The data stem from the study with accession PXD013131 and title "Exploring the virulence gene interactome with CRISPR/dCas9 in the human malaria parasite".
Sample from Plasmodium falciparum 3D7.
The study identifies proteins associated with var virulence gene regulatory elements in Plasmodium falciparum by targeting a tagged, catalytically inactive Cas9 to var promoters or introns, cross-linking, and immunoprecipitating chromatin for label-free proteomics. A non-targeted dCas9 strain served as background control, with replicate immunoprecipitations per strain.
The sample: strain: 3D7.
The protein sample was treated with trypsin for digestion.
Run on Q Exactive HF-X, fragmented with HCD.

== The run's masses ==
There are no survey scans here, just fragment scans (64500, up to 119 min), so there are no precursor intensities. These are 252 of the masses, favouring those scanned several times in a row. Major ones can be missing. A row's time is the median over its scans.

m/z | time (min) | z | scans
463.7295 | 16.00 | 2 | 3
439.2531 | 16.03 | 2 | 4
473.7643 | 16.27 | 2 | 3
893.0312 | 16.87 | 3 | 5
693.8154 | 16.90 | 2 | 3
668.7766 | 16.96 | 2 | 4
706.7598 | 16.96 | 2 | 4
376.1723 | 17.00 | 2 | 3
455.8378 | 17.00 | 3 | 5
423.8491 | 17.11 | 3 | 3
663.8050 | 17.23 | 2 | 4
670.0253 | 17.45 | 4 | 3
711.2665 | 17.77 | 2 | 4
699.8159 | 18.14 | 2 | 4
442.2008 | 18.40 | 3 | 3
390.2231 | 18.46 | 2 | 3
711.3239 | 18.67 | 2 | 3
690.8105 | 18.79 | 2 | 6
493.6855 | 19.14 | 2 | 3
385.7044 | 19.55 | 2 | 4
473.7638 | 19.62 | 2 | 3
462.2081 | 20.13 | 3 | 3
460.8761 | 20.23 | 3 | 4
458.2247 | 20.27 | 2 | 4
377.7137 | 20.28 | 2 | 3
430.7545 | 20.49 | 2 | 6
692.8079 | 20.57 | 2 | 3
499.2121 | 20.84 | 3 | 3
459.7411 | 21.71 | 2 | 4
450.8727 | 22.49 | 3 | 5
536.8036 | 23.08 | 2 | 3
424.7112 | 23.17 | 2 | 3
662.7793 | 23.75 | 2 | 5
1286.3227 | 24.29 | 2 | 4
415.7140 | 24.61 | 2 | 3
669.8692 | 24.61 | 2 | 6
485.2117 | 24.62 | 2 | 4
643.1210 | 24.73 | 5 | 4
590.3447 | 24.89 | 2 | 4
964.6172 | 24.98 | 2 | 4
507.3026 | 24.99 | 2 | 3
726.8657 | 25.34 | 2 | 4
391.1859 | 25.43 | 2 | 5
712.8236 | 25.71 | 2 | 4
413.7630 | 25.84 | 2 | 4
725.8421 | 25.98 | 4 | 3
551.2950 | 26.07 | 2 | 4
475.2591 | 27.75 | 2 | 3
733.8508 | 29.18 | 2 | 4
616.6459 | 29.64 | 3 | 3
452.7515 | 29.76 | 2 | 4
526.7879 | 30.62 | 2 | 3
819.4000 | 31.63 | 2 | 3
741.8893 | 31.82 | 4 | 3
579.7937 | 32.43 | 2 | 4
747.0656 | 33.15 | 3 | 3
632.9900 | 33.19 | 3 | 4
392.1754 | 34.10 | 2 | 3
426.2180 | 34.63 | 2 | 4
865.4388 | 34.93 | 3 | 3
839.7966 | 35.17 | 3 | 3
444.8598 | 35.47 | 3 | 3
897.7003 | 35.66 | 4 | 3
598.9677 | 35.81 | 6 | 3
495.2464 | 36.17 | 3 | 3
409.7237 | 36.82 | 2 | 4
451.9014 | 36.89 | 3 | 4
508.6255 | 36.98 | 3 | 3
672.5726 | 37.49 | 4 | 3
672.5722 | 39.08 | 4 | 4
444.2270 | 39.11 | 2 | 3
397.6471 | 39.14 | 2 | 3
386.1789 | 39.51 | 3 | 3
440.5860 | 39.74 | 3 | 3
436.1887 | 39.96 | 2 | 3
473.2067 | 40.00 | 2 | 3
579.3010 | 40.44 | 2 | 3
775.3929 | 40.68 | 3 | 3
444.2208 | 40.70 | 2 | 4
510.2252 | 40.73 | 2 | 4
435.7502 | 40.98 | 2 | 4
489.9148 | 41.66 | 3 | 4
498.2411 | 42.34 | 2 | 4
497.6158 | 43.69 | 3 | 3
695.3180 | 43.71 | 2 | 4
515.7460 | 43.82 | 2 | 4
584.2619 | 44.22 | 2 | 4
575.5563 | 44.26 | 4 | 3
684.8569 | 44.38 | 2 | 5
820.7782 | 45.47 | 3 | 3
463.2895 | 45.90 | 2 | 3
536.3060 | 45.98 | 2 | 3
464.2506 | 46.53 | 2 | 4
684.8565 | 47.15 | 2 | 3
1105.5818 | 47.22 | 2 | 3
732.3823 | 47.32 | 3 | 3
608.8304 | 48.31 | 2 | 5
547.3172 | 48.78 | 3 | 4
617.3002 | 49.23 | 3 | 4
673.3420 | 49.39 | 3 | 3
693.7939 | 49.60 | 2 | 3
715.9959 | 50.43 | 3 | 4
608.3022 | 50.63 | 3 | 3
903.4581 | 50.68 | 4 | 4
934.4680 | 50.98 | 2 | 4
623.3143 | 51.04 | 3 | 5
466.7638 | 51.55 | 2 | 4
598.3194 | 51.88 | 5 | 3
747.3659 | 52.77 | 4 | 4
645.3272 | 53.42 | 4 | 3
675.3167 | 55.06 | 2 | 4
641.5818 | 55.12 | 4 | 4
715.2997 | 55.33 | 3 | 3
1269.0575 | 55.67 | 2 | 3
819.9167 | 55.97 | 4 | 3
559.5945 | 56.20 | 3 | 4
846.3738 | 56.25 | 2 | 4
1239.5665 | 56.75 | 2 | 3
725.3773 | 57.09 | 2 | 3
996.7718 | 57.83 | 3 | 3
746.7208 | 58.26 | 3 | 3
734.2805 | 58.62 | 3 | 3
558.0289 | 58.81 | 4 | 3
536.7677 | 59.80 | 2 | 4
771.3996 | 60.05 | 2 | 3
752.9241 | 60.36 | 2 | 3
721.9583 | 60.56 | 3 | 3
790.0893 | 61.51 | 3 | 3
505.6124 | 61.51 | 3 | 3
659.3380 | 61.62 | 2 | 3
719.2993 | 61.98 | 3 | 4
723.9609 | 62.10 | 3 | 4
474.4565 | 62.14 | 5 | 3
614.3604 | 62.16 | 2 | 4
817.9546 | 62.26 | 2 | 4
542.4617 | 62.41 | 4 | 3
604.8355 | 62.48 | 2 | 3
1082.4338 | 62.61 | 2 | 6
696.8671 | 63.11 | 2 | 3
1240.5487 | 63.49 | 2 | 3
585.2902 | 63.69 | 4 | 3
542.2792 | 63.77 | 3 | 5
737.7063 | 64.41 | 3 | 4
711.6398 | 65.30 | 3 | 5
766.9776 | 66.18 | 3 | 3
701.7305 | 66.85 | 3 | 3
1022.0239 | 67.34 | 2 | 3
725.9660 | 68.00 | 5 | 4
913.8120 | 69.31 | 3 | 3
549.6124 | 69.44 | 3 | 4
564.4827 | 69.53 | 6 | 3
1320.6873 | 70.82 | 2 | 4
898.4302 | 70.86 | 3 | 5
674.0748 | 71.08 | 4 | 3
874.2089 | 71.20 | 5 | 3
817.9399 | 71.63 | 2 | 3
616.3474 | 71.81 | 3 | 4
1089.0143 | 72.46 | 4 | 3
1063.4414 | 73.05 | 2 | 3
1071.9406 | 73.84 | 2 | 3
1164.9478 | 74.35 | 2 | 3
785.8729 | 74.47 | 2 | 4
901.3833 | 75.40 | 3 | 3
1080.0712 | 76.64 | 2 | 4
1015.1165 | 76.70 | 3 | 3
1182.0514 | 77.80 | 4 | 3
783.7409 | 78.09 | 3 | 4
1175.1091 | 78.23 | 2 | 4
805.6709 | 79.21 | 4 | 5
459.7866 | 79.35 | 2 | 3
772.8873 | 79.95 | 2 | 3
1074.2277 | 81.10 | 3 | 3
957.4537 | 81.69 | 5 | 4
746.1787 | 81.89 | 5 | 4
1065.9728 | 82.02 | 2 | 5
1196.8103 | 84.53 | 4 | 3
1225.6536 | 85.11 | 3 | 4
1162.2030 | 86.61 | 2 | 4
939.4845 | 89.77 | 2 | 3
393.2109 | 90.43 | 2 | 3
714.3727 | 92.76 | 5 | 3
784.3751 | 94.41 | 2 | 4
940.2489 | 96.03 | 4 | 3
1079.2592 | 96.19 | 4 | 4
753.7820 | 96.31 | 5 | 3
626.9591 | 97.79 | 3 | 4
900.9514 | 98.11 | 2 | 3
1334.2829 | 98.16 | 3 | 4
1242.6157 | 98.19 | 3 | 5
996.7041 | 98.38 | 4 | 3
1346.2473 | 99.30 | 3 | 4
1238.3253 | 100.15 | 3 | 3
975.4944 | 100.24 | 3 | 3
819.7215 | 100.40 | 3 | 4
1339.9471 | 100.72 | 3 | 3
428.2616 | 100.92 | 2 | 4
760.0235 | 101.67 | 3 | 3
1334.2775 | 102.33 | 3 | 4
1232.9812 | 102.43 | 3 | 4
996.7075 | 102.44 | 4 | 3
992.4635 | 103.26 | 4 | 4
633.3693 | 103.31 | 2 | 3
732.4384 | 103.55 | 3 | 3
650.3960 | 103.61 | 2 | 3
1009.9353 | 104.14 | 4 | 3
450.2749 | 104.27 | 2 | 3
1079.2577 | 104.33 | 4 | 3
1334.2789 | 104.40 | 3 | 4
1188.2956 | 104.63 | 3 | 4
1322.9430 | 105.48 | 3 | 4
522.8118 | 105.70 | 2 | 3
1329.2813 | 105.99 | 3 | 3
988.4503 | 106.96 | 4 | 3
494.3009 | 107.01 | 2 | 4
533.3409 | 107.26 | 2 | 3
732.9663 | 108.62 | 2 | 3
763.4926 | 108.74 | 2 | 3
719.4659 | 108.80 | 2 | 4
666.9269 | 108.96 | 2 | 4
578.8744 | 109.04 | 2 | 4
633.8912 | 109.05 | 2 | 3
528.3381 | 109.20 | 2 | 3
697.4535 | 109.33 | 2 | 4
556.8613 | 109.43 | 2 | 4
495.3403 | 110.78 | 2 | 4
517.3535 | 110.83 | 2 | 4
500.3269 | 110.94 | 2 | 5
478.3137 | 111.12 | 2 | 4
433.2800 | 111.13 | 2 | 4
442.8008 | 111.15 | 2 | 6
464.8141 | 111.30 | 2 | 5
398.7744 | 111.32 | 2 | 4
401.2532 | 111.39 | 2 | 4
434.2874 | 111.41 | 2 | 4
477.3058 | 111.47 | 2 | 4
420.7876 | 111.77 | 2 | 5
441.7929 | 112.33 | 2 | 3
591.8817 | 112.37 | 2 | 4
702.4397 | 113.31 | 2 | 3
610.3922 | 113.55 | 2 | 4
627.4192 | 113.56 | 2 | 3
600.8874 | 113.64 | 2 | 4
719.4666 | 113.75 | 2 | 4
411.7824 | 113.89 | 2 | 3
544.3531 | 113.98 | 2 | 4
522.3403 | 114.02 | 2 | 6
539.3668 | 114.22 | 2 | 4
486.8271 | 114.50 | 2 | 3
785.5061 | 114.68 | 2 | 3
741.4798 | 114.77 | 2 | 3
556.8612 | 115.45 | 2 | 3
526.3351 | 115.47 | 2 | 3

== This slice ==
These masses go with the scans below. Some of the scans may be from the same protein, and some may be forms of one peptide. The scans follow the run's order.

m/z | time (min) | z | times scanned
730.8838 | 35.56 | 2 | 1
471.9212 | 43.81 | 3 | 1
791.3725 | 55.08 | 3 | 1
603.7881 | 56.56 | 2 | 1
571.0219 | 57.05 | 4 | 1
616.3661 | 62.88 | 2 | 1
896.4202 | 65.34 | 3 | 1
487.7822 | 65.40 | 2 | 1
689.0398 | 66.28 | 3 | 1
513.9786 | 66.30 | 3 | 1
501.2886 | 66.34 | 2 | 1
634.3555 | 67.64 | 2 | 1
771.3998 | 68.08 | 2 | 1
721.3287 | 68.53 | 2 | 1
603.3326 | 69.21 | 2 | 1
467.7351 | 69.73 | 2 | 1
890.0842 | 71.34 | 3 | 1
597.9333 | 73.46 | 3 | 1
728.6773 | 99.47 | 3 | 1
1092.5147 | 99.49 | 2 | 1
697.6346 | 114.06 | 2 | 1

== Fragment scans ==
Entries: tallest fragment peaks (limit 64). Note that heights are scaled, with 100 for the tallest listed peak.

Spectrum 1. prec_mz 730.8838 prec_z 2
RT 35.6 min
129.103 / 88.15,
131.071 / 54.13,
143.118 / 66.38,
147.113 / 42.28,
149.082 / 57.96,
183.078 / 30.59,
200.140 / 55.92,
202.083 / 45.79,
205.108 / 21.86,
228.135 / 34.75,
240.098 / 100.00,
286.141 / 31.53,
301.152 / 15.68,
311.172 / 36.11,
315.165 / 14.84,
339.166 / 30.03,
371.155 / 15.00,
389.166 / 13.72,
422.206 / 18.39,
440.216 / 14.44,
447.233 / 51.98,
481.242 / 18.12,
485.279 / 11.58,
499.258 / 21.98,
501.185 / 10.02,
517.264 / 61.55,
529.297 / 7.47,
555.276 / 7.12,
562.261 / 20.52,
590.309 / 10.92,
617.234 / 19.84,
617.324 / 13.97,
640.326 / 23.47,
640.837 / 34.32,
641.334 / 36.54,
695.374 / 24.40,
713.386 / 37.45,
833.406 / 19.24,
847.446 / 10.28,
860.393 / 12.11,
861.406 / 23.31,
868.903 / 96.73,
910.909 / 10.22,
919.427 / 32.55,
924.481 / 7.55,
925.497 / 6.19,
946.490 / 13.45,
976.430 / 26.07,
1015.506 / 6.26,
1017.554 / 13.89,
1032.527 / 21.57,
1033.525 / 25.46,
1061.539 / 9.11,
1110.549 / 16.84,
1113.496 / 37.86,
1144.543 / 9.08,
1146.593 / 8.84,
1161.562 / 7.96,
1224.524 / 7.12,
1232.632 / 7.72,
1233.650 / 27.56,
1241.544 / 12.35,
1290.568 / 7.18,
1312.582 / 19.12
Possible peptides:
#1 NLSEGIKNEISEK (very likely, 90%)
Ions assigned: 147.11: y1 | 847.45: y7 | 1017.55: y9 | 1146.59: y10 | 1233.65: y11 | 617.32: y11 2+ | 228.14: b2 | 315.17: b3 | 129.10: y1-H2O | 200.14: a2

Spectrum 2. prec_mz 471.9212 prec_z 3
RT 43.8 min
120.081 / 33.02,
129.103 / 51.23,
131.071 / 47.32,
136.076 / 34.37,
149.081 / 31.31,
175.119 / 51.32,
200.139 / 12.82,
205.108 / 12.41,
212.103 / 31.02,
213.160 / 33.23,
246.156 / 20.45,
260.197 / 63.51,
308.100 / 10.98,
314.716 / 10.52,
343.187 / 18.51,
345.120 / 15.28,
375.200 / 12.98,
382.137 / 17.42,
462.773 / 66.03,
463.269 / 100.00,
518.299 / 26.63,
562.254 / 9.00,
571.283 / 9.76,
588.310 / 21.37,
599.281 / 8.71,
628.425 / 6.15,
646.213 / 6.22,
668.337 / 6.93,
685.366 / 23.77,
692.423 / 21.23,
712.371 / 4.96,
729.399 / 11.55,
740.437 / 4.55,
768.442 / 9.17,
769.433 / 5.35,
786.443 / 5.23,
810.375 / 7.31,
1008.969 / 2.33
Possible peptides:
#1 KIEFPNPNVEAR (near certain, 99%)
Ions assigned: 175.12: y1 | 246.16: y2 | 375.20: y3 | 588.31: y5 | 685.37: y6 | 343.19: y6 2+ | 518.30: b4 | 729.40: b6 | 571.28: y5-NH3 | 668.34: y6-NH3 | 712.37: b6-NH3 | 120.08: F immonium

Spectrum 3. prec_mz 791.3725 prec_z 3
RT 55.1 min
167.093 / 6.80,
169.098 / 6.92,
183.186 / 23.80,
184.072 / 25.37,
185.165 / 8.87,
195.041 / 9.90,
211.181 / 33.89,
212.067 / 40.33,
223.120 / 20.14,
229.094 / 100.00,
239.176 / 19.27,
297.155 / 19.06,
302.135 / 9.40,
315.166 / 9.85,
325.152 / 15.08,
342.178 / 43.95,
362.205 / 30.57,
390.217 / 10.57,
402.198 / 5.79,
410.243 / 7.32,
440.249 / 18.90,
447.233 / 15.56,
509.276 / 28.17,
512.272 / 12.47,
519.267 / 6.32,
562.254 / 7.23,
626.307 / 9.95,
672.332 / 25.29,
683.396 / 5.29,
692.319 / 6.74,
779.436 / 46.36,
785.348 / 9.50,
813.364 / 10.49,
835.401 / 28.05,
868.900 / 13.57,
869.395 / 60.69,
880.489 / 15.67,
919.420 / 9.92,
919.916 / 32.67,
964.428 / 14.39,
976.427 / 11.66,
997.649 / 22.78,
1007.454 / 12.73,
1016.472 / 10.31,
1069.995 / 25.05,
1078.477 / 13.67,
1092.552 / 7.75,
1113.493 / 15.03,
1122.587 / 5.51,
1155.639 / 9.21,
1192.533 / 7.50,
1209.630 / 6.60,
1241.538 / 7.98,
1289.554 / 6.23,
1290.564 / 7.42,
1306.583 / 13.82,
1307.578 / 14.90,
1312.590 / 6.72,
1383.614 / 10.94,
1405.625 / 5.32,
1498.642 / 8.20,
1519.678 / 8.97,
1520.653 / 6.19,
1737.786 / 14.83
Possible peptides:
#1 NNILFNHNVNNNEYYFSQK (near certain, 99%)
Ions assigned: 362.21: y3 | 509.28: y4 | 672.33: y5 | 835.40: y6 | 964.43: y7 | 1078.48: y8 | 1192.53: y9 | 1306.58: y10 | 1405.63: y11 | 1519.68: y12 | 229.09: b2 | 342.18: b3 | 1113.49: b18 2+ | 1289.55: y10-NH3 | 1007.45: y16-NH3 2+ | 212.07: b2-NH3 | 325.15: b3-NH3 | 1290.56: y10-NH3 isotope | 1307.58: y10 isotope

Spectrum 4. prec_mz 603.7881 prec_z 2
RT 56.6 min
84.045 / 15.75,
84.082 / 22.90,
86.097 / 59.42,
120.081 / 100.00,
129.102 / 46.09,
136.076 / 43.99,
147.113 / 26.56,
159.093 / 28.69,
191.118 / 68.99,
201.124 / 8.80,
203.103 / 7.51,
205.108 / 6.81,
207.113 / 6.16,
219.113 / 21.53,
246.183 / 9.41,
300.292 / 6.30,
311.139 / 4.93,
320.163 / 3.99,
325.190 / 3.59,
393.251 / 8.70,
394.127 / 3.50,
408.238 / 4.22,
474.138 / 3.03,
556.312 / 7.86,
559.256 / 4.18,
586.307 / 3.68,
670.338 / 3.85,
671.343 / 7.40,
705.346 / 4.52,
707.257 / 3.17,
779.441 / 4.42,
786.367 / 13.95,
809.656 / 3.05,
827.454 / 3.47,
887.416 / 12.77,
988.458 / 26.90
Possible peptides:
#1 AFTTDDYFVK (near certain, 99%)
Ions assigned: 147.11: y1 | 246.18: y2 | 393.25: y3 | 556.31: y4 | 671.34: y5 | 786.37: y6 | 887.42: y7 | 988.46: y8 | 219.11: b2 | 320.16: b3 | 129.10: y1-H2O | 191.12: a2 | 203.10: int TT | 311.14: int YF | 394.13: int DDY | 84.08: K-NH3 immonium | 120.08: F immonium | 136.08: Y immonium

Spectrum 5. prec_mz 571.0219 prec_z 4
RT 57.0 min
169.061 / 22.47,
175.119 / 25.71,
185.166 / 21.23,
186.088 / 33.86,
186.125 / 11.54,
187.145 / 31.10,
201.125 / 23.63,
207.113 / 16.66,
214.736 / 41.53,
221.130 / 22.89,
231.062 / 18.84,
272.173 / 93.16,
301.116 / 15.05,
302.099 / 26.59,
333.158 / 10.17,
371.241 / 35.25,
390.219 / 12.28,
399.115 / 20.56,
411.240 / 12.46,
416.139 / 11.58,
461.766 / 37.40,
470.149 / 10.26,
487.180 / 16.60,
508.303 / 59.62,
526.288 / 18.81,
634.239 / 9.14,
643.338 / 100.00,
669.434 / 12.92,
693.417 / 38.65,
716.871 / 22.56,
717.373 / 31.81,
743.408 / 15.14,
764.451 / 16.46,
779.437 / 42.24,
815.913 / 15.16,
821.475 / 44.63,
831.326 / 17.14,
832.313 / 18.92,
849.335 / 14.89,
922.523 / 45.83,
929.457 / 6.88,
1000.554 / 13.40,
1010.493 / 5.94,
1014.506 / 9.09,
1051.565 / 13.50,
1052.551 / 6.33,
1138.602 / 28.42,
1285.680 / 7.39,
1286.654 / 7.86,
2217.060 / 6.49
Possible peptides:
#1 ANDDAFNTFFSETGAGKHVPR (near certain, 99%)
Ions assigned: 175.12: y1 | 272.17: y2 | 371.24: y3 | 186.13: y3 2+ | 508.30: y4 | 693.42: y6 | 764.45: y7 | 821.48: y8 | 411.24: y8 2+ | 922.52: y9 | 461.77: y9 2+ | 1051.57: y10 | 526.29: y10 2+ | 1138.60: y11 | 1285.68: y12 | 643.34: y12 2+ | 716.87: y13 2+ | 186.09: b2 | 301.12: b3 | 416.14: b4 | 487.18: b5 | 634.24: b6 | 849.34: b8 | 815.91: y15-NH3 2+ | 169.06: b2-NH3 | 399.12: b4-NH3 | 470.15: b5-NH3 | 831.33: b8-H2O | 832.31: b8-NH3 | 231.06: int DD | 302.10: int DDA | 333.16: int AFN | 717.37: y13 2+ isotope

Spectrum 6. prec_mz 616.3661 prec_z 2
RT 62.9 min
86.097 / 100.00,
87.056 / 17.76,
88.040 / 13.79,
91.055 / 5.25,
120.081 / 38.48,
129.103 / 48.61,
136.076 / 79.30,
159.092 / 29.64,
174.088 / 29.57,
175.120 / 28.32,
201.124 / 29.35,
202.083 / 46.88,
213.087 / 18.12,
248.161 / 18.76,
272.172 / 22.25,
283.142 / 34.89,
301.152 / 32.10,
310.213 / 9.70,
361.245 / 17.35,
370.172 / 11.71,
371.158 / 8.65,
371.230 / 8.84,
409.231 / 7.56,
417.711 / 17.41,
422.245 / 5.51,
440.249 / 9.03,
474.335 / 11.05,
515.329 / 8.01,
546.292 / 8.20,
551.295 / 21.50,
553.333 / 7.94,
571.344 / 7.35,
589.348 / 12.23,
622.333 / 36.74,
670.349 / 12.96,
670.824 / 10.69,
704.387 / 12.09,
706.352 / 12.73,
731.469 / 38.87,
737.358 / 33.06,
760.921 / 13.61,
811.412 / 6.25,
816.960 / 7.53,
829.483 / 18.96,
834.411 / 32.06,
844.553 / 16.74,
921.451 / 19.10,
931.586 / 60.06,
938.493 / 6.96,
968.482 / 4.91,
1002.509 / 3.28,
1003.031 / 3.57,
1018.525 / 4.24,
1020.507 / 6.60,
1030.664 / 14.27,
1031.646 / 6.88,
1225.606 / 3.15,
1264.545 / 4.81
Possible peptides:
#1 NSVSLGSIIITK (near certain, 99%)
Ions assigned: 248.16: y2 | 361.25: y3 | 474.34: y4 | 731.47: y7 | 844.55: y8 | 931.59: y9 | 1030.66: y10 | 202.08: b2 | 301.15: b3 | 129.10: y1-H2O | 283.14: b3-H2O | 370.17: b4-H2O | 371.16: b4-NH3 | 87.06: a1 | 174.09: a2 | 371.23: int LGSI | 86.10: L/I immonium

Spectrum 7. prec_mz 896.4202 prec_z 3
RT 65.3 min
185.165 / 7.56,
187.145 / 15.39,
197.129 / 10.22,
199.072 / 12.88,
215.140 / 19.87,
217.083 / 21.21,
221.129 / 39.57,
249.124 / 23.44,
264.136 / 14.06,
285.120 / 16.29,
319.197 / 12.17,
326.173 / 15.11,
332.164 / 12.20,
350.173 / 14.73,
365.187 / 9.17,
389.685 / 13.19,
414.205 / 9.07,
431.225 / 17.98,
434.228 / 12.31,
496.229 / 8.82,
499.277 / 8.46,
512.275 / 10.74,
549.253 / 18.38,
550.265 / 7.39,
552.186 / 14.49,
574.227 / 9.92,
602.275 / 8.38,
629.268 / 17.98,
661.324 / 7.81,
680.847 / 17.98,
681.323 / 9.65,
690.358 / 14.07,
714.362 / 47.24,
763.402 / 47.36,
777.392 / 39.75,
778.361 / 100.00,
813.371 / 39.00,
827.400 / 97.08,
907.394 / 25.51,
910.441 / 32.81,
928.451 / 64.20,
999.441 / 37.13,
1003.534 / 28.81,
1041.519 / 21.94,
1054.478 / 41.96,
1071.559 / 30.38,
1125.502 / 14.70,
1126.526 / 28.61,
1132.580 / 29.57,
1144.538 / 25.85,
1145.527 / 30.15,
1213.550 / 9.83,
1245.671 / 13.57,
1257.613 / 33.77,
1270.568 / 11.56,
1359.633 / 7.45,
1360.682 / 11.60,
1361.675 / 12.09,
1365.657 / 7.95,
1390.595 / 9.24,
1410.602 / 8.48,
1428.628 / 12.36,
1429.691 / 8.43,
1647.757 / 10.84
Possible peptides:
#1 AYHEQLSVSEITNSAFEPANMM[Oxidation]AK selected as M+3 (likely, 80%)
#2 AYHEQLSVSEITNSAFEPANM[Oxidation]MAK selected as M+3 (long shot, 5%)
Positional isomers that this scan does not fully resolve.
Ions assigned, taking the likeliest candidate: 365.19: y3 | 496.23: y4 | 778.36: y7 | 389.69: y7 2+ | 907.39: y8 | 1054.48: y9 | 1125.50: y10 | 629.27: b5 | 928.45: b8 | 1144.54: b10 | 1257.61: b11 | 714.36: y7-CH4SO | 1410.60: y13-NH3 | 910.44: b8-H2O | 1126.53: b10-H2O

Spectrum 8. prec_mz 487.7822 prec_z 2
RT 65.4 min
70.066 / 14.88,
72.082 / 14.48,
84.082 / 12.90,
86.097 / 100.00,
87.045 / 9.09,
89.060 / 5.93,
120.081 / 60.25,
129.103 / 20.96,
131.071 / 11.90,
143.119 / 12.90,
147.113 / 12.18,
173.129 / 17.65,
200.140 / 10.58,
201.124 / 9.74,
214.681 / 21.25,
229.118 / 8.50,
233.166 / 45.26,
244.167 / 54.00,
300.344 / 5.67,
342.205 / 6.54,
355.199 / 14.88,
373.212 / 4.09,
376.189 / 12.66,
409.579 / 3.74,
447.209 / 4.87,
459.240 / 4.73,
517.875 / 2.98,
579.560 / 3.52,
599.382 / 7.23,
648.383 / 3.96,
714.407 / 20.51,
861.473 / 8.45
Possible peptides:
#1 LFDIIEPK (near certain, 99%)
Ions assigned: 147.11: y1 | 244.17: y2 | 373.21: y3 | 599.38: y5 | 714.41: y6 | 861.47: y7 | 376.19: b3 | 129.10: y1-H2O | 355.20: y3-H2O | 233.17: a2 | 201.12: int DI-CO | 229.12: int DI | 342.21: int DII | 70.07: P immonium | 84.08: K-NH3 immonium | 86.10: L/I immonium | 120.08: F immonium

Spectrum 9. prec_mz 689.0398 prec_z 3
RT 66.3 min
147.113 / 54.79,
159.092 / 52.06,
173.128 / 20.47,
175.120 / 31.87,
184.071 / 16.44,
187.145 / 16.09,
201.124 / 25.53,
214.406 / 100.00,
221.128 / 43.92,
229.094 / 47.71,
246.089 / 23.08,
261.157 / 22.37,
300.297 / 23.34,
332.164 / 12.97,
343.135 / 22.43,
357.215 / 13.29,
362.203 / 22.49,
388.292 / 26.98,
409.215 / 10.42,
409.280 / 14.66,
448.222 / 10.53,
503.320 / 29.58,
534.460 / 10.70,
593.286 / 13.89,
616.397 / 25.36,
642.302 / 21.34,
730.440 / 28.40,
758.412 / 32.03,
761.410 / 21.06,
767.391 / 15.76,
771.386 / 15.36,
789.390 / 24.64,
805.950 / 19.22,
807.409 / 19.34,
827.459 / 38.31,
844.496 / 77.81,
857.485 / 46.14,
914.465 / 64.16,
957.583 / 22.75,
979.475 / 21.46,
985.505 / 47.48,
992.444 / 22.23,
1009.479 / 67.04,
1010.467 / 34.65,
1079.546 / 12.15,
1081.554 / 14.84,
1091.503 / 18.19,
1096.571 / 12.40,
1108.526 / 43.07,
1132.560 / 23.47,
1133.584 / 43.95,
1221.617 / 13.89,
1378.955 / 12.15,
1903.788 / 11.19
Possible peptides:
#1 NNNIHTLSDVLNNIDKIK (near certain, 99%)
Ions assigned: 147.11: y1 | 388.29: y3 | 503.32: y4 | 616.40: y5 | 730.44: y6 | 844.50: y7 | 957.58: y8 | 229.09: b2 | 343.14: b3 | 593.29: b5 | 807.41: b7 | 1009.48: b9 | 1108.53: b10 | 1221.62: b11 | 357.22: y6-NH3 2+ | 827.46: y7-NH3 | 789.39: b7-H2O | 992.44: b9-NH3 | 1091.50: b10-NH3

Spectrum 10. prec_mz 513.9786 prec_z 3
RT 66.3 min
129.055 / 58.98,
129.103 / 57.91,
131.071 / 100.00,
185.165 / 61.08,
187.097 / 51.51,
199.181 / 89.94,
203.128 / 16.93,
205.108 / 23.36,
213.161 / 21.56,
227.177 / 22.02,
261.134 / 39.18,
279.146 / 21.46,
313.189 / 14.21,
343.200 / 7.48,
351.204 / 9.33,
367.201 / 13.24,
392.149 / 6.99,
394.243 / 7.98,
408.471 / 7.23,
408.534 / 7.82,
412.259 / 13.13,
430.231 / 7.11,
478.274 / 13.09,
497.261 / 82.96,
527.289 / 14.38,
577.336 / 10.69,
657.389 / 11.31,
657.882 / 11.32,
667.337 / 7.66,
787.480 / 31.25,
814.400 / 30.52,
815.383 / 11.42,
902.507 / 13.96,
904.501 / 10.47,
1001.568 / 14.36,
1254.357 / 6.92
Possible peptides:
#1 ILPSKVDPLVSLMK (very likely, 90%)
Ions assigned: 478.27: y4 | 577.34: y5 | 787.48: y7 | 394.24: y7 2+ | 902.51: y8 | 1001.57: y9 | 657.39: y12 2+ | 227.18: b2 | 129.10: y1-H2O | 199.18: a2 | 313.19: int PSK | 343.20: int KVD | 412.26: int PSKV | 430.23: int SKVD | 527.29: int PSKVD

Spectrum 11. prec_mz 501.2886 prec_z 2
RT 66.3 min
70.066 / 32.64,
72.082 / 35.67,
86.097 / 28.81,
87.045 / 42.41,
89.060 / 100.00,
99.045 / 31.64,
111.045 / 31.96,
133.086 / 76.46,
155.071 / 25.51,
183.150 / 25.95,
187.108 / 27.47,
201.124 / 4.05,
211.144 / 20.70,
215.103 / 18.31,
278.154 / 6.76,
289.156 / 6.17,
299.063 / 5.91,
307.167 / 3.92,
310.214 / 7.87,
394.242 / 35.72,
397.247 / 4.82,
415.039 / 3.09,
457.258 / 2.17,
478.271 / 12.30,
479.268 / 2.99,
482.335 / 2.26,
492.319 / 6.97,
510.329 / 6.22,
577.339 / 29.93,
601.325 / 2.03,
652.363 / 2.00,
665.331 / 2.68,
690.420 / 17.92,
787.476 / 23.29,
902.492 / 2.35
Against scan 10, the neutral mass is about 538.35 Da lighter. Shared peaks include that scan's y4, y5, y7 and y7 2+.
Possible peptides:
#1 VDPLVSLMK (near certain, 99%)
Ions assigned: 278.15: y2 | 478.27: y4 | 577.34: y5 | 690.42: y6 | 787.48: y7 | 394.24: y7 2+ | 215.10: b2 | 187.11: a2 | 310.21: int PLV | 397.25: int PLVS | 510.33: int PLVSL | 70.07: P immonium | 72.08: V immonium | 86.10: L/I immonium

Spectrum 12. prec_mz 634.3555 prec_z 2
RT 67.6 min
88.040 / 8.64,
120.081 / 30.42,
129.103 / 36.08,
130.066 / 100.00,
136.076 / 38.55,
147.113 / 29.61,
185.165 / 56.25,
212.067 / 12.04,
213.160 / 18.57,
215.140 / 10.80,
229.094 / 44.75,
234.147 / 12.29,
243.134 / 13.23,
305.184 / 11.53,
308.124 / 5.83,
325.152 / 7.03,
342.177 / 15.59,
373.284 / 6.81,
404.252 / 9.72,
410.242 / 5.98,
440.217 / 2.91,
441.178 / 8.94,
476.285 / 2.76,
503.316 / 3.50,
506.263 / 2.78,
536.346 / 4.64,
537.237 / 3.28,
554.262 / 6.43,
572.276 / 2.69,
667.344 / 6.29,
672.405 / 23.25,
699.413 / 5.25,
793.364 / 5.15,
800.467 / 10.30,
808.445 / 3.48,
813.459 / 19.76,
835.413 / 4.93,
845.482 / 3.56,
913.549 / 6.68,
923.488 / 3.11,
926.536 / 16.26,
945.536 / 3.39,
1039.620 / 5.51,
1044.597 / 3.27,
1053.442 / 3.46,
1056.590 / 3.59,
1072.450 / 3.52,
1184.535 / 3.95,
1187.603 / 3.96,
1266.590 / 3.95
Possible peptides:
#1 NNLINYYLIK (near certain, 99%)
Ions assigned: 147.11: y1 | 373.28: y3 | 536.35: y4 | 699.41: y5 | 813.46: y6 | 926.54: y7 | 1039.62: y8 | 229.09: b2 | 342.18: b3 | 129.10: y1-H2O | 212.07: b2-NH3 | 325.15: b3-NH3 | 440.22: int YYL | 441.18: int NYY | 554.26: int INYY | 136.08: Y immonium

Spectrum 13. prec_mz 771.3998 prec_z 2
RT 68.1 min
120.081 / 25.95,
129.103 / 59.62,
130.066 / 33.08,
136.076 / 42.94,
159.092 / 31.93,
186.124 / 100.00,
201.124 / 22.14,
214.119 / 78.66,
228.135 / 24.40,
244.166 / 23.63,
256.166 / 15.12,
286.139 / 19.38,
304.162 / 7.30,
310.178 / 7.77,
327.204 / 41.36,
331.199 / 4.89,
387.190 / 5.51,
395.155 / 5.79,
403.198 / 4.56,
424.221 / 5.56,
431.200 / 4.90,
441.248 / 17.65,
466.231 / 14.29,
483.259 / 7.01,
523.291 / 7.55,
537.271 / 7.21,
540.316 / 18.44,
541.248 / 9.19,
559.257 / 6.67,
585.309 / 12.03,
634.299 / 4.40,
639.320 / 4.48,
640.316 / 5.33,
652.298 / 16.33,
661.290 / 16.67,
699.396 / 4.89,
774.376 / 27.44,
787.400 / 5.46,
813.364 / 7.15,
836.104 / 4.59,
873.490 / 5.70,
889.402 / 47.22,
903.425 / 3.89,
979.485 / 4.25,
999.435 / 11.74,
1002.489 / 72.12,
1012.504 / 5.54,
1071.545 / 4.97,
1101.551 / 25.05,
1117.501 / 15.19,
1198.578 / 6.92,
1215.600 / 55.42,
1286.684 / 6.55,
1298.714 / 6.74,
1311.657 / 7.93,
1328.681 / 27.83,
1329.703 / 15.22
Possible peptides:
#1 NVLNVLDINNEER (near certain, 99%)
Ions assigned: 304.16: y2 | 661.29: y5 | 774.38: y6 | 889.40: y7 | 1002.49: y8 | 1101.55: y9 | 1215.60: y10 | 1328.68: y11 | 214.12: b2 | 327.20: b3 | 441.25: b4 | 540.32: b5 | 1198.58: y10-NH3 | 1311.66: y11-NH3 | 310.18: b3-NH3 | 424.22: b4-NH3 | 523.29: b5-NH3 | 186.12: a2 | 228.14: int LN

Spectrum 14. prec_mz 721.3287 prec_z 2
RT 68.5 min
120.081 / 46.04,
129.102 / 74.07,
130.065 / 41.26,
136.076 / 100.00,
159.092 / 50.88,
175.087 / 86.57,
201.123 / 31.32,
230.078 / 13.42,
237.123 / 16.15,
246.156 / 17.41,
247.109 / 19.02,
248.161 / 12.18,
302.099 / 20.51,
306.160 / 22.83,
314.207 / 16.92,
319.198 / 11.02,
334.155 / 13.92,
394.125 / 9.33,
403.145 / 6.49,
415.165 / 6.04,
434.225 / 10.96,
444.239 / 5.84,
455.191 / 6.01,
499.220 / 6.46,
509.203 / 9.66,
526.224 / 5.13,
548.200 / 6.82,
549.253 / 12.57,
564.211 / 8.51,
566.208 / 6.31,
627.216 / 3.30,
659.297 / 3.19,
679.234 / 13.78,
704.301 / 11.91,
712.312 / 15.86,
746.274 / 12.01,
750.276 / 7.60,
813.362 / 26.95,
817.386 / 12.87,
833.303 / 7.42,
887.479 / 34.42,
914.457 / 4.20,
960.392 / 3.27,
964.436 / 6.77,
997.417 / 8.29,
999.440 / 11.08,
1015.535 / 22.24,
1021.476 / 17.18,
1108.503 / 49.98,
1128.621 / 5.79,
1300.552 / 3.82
Possible peptides:
#1 FWSGFLNDNDAR (near certain, 99%)
Ions assigned: 246.16: y2 | 704.30: y6 | 817.39: y7 | 964.44: y8 | 1021.48: y9 | 1108.50: y10 | 334.16: b2 | 306.16: a2 | 712.31: precursor-H2O 2+ | 120.08: F immonium | 159.09: W immonium

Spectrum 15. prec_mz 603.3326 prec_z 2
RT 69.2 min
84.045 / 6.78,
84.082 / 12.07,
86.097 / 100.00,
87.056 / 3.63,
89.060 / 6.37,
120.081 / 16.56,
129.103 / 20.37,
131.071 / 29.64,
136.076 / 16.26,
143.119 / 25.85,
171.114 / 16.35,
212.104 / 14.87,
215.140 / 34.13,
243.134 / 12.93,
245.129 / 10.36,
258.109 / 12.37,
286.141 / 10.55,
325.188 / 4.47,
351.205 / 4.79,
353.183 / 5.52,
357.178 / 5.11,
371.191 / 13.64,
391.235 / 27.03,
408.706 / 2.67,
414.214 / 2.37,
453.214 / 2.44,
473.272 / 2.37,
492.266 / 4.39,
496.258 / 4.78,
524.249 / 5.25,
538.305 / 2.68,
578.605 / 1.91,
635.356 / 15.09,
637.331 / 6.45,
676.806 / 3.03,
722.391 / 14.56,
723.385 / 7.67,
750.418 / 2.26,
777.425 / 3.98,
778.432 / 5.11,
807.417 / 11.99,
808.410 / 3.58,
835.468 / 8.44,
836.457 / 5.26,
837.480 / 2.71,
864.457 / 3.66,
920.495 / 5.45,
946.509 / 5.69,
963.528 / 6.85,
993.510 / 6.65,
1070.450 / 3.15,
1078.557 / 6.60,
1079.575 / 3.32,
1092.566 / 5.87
Possible peptides:
#1 IEQLSPFPFK (near certain, 99%)
Ions assigned: 391.24: y3 | 538.31: y4 | 635.36: y5 | 722.39: y6 | 835.47: y7 | 963.53: y8 | 1092.57: y9 | 243.13: b2 | 371.19: b3 | 129.10: y1-H2O | 946.51: y8-NH3 | 473.27: y8-H2O 2+ | 353.18: b3-H2O | 215.14: a2 | 245.13: int PF | 258.11: int EQ | 84.05: E-H2O immonium | 84.08: K-NH3 immonium | 86.10: L/I immonium | 120.08: F immonium

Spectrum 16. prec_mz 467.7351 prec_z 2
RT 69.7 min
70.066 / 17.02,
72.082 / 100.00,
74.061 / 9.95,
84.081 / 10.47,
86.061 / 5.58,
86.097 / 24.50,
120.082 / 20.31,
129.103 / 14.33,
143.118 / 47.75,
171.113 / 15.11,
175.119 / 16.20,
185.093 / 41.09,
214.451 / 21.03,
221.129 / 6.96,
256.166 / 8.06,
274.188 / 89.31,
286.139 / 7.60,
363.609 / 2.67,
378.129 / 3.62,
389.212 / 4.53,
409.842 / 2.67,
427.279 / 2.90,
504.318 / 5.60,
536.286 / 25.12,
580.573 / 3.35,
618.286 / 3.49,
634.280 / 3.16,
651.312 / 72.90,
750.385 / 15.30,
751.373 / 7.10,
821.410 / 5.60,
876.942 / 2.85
Possible peptides:
#1 [Acetyl]-AAVDFDVR (near certain, 99%)
Ions assigned: 175.12: y1 | 274.19: y2 | 389.21: y3 | 536.29: y4 | 651.31: y5 | 750.39: y6 | 821.41: y7 | 185.09: b2 | 634.28: y5-NH3 | 86.06: a1 | 256.17: a3 | 143.12: int AV-CO | 171.11: int AV | 286.14: int AVD | 378.13: int DFD | 72.08: V immonium | 120.08: F immonium

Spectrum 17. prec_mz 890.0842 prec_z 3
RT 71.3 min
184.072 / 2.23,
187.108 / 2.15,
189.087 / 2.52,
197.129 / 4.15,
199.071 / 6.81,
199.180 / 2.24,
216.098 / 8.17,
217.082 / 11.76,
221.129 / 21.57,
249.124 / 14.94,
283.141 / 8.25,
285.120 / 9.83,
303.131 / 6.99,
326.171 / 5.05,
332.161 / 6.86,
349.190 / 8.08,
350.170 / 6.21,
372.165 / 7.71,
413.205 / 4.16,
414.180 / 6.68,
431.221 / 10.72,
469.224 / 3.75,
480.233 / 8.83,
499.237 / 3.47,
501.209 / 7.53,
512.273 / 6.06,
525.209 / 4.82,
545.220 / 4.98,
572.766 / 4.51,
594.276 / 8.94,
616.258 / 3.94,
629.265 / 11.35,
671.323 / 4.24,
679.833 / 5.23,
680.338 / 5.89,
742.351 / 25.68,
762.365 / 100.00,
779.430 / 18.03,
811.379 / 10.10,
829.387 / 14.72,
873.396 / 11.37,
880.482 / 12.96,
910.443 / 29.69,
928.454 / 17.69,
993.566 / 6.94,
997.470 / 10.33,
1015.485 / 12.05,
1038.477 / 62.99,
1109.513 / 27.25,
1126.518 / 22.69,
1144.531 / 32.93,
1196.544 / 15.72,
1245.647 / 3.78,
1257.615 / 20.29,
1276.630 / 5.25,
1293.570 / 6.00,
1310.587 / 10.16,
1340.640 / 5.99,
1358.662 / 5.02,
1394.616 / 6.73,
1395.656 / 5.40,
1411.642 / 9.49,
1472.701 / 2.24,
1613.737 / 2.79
Possible peptides:
#1 AYHEQLSVSEITNSAFEPANMMAK (near certain, 99%)
Ions assigned: 349.19: y3 | 480.23: y4 | 594.28: y5 | 762.37: y7 | 1038.48: y9 | 1109.51: y10 | 1196.54: y11 | 1310.59: y12 | 1411.64: y13 | 372.17: b3 | 501.21: b4 | 629.27: b5 | 742.35: b6 | 829.39: b7 | 928.45: b8 | 1015.49: b9 | 1144.53: b10 | 572.77: b10 2+ | 1257.62: b11 | 1358.66: b12 | 679.83: b12 2+ | 1472.70: b13 | 332.16: y3-NH3 | 873.40: y8-H2O | 1293.57: y12-NH3 | 1394.62: y13-NH3 | 811.38: b7-H2O | 910.44: b8-H2O | 997.47: b9-H2O | 499.24: b9-H2O 2+ | 1126.52: b10-H2O | 1340.64: b12-H2O | 671.32: b12-NH3 2+ | 1613.74: b15-NH3 | 187.11: int SV | 189.09: int SE-CO | 199.07: int SE-H2O | 216.10: int TN | 217.08: int SE | 283.14: int PAN | 285.12: int TNS-H2O | 303.13: int TNS | 414.18: int PANM | 545.22: int PANMM | 616.26: int PANMMA | 680.34: b12 2+ isotope

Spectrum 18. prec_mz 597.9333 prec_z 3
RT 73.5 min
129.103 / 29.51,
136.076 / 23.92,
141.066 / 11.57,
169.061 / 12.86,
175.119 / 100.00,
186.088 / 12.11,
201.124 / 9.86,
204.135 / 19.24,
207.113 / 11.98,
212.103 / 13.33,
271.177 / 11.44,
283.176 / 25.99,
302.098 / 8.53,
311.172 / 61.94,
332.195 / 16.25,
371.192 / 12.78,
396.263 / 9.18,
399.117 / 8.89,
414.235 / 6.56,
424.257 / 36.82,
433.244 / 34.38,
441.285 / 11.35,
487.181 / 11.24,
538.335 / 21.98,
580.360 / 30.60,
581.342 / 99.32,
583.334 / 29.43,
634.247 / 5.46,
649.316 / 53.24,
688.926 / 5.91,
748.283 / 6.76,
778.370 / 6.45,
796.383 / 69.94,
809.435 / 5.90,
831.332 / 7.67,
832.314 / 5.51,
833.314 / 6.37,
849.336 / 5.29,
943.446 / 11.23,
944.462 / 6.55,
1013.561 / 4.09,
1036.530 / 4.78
Against scan 5, the neutral mass is about 489.28 Da lighter. Recurring here: that scan's b2, b5, b6 and b8. Moved by the same mass: scan 5's y6 to 204.14 (y2 here), y8 to 332.20 (y4 here), y9 to 433.24 (y5 here), y11 to 649.32 (y7 here), y12 to 796.38 (y8 here).
Possible peptides:
#1 ANDDAFNTFFSETGAGK (near certain, 99%)
Ions assigned: 204.14: y2 | 332.20: y4 | 433.24: y5 | 649.32: y7 | 796.38: y8 | 943.45: y9 | 186.09: b2 | 487.18: b5 | 634.25: b6 | 748.28: b7 | 849.34: b8 | 129.10: y1-H2O | 778.37: y8-H2O | 169.06: b2-NH3 | 399.12: b4-NH3 | 831.33: b8-H2O | 832.31: b8-NH3 | 302.10: int DDA

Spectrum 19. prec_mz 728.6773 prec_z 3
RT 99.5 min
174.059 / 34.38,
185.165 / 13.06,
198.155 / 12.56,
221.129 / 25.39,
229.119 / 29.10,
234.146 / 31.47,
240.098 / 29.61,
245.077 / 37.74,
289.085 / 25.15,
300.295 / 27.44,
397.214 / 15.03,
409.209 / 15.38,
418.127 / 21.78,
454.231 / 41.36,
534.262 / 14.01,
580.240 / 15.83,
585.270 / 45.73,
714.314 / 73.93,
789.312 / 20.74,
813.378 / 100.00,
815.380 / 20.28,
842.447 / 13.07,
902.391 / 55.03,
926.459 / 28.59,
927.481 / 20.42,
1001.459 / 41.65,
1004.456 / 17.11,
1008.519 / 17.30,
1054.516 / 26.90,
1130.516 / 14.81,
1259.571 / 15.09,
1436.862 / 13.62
Possible peptides:
#1 [Acetyl]-MDEENKLVEQLVEMGYSK (near certain, 99%)
Ions assigned: 234.15: y2 | 397.21: y3 | 454.23: y4 | 585.27: y5 | 714.31: y6 | 813.38: y7 | 926.46: y8 | 1054.52: y9 | 174.06: b1 | 289.09: b2 | 418.13: b3 | 789.31: b6 | 902.39: b7 | 1001.46: b8 | 1130.52: b9 | 229.12: int VE | 245.08: int DE

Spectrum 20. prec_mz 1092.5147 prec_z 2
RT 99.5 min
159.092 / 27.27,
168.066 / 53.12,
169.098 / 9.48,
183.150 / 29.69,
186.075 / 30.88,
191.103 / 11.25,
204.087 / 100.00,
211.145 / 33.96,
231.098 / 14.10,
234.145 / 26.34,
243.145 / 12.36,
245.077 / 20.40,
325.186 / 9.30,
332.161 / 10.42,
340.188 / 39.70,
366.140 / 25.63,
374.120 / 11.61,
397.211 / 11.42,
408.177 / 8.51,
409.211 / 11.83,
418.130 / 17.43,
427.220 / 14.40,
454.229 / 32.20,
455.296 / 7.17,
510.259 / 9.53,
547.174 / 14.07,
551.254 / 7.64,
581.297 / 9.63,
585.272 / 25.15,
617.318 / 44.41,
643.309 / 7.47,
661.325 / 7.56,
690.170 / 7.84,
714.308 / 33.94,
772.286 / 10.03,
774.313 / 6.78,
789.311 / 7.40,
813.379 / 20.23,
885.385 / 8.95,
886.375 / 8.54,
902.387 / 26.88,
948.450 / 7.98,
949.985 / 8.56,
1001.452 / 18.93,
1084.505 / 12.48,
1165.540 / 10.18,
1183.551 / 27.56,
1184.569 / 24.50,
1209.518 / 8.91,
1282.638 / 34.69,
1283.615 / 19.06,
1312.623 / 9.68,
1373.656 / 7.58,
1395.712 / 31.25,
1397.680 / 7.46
Same neutral mass as scan 19, in a different charge state and at about the same time. Recurring here: scan 19's b7, b8, y2, y3, y4, y5, y6 and y7.
Possible peptides:
#1 [Acetyl]-MDEENKLVEQLVEMGYSK (near certain, 99%)
Ions assigned: 234.15: y2 | 397.21: y3 | 454.23: y4 | 585.27: y5 | 714.31: y6 | 813.38: y7 | 1183.55: y10 | 1282.64: y11 | 1395.71: y12 | 418.13: b3 | 547.17: b4 | 789.31: b6 | 902.39: b7 | 1001.45: b8 | 1165.54: y10-H2O | 772.29: b6-NH3 | 374.12: int DEE | 455.30: int NKLV

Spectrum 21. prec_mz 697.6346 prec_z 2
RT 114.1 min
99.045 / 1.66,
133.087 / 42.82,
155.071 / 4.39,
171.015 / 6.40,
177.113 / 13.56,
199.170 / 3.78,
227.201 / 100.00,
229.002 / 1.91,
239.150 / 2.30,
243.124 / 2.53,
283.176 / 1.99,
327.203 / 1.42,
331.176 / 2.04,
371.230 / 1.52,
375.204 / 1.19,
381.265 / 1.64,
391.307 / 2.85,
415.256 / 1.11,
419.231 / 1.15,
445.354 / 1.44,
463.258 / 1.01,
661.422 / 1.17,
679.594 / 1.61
Possible peptides: unassigned

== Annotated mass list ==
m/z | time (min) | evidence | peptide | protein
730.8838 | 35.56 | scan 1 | NLSEGIKNEISEK | 26S protease regulatory subunit 8, putative (Q8I4U5)
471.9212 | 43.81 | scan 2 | KIEFPNPNVEAR | 26S protease regulatory subunit 8, putative (Q8I4U5)
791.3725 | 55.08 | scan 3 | NNILFNHNVNNNEYYFSQK | PFC0245c
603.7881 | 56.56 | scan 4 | AFTTDDYFVK | PFC0245c
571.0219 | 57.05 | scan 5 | ANDDAFNTFFSETGAGKHVPR | Tubulin alpha chain (Q6ZLZ9)
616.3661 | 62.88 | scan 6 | NSVSLGSIIITK | Signal recognition particle 54 kDa protein (Q8IKX4)
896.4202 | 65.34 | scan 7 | AYHEQLSVSEITNSAFEPANMM[Oxidation]AK selected as M+3 (site uncertain) | Tubulin alpha chain (Q6ZLZ9)
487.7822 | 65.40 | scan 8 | LFDIIEPK | Exoribonuclease, putative (Q8I358)
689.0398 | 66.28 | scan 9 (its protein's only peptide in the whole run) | NNNIHTLSDVLNNIDKIK | nicotinamidase (O97284) (rests on one peptide)
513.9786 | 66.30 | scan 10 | ILPSKVDPLVSLMK | 26S protease regulatory subunit 8, putative (Q8I4U5)
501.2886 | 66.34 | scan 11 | VDPLVSLMK | 26S protease regulatory subunit 8, putative (Q8I4U5)
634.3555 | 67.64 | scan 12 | NNLINYYLIK | PFC0245c
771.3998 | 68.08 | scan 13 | NVLNVLDINNEER | Exoribonuclease, putative (Q8I358)
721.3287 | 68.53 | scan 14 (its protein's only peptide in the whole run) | FWSGFLNDNDAR | Uncharacterized protein (Q8IJG0) (rests on one peptide)
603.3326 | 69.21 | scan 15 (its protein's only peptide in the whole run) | IEQLSPFPFK | 2-oxoglutarate dehydrogenase E1 component (Q8I6S5) (rests on one peptide)
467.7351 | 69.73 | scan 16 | [Acetyl]-AAVDFDVR | 26S protease regulatory subunit 8, putative (Q8I4U5)
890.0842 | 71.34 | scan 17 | AYHEQLSVSEITNSAFEPANMMAK | Tubulin alpha chain (Q6ZLZ9)
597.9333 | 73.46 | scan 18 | ANDDAFNTFFSETGAGK | Tubulin alpha chain (Q6ZLZ9)
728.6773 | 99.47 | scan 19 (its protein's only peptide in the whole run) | [Acetyl]-MDEENKLVEQLVEMGYSK | PUB domain-containing protein, putative (C0H579) (rests on one peptide)
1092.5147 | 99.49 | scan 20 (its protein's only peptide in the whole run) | [Acetyl]-MDEENKLVEQLVEMGYSK | PUB domain-containing protein, putative (C0H579) (rests on one peptide)
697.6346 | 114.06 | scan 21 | unknown | -

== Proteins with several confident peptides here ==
- Scans 1, 2, 10, 11 and 16: 5 peptides of 26S protease regulatory subunit 8, putative (PF3D7_1248900, Q8I4U5). These scans cover residues 2-9, 12-24, 156-169 and 343-354 of its 435 residues.
- Scans 3, 4 and 12: 3 peptides of Protein DOP1 homolog PFC0245c (PFC0245c, O97239). These scans cover residues 1538-1547, 2472-2490 and 3474-3483 of its 3933 residues.
- Scans 5, 7, 17 and 18: 3 peptides of Tubulin alpha chain (PF3D7_0903700, Q6ZLZ9). These scans cover residues 44-64 and 281-304 of its 453 residues.
- Scans 8 and 13: 2 peptides of Exoribonuclease, putative (PF3D7_0909400, Q8I358). These scans cover residues 108-115 and 1050-1062 of its 1311 residues.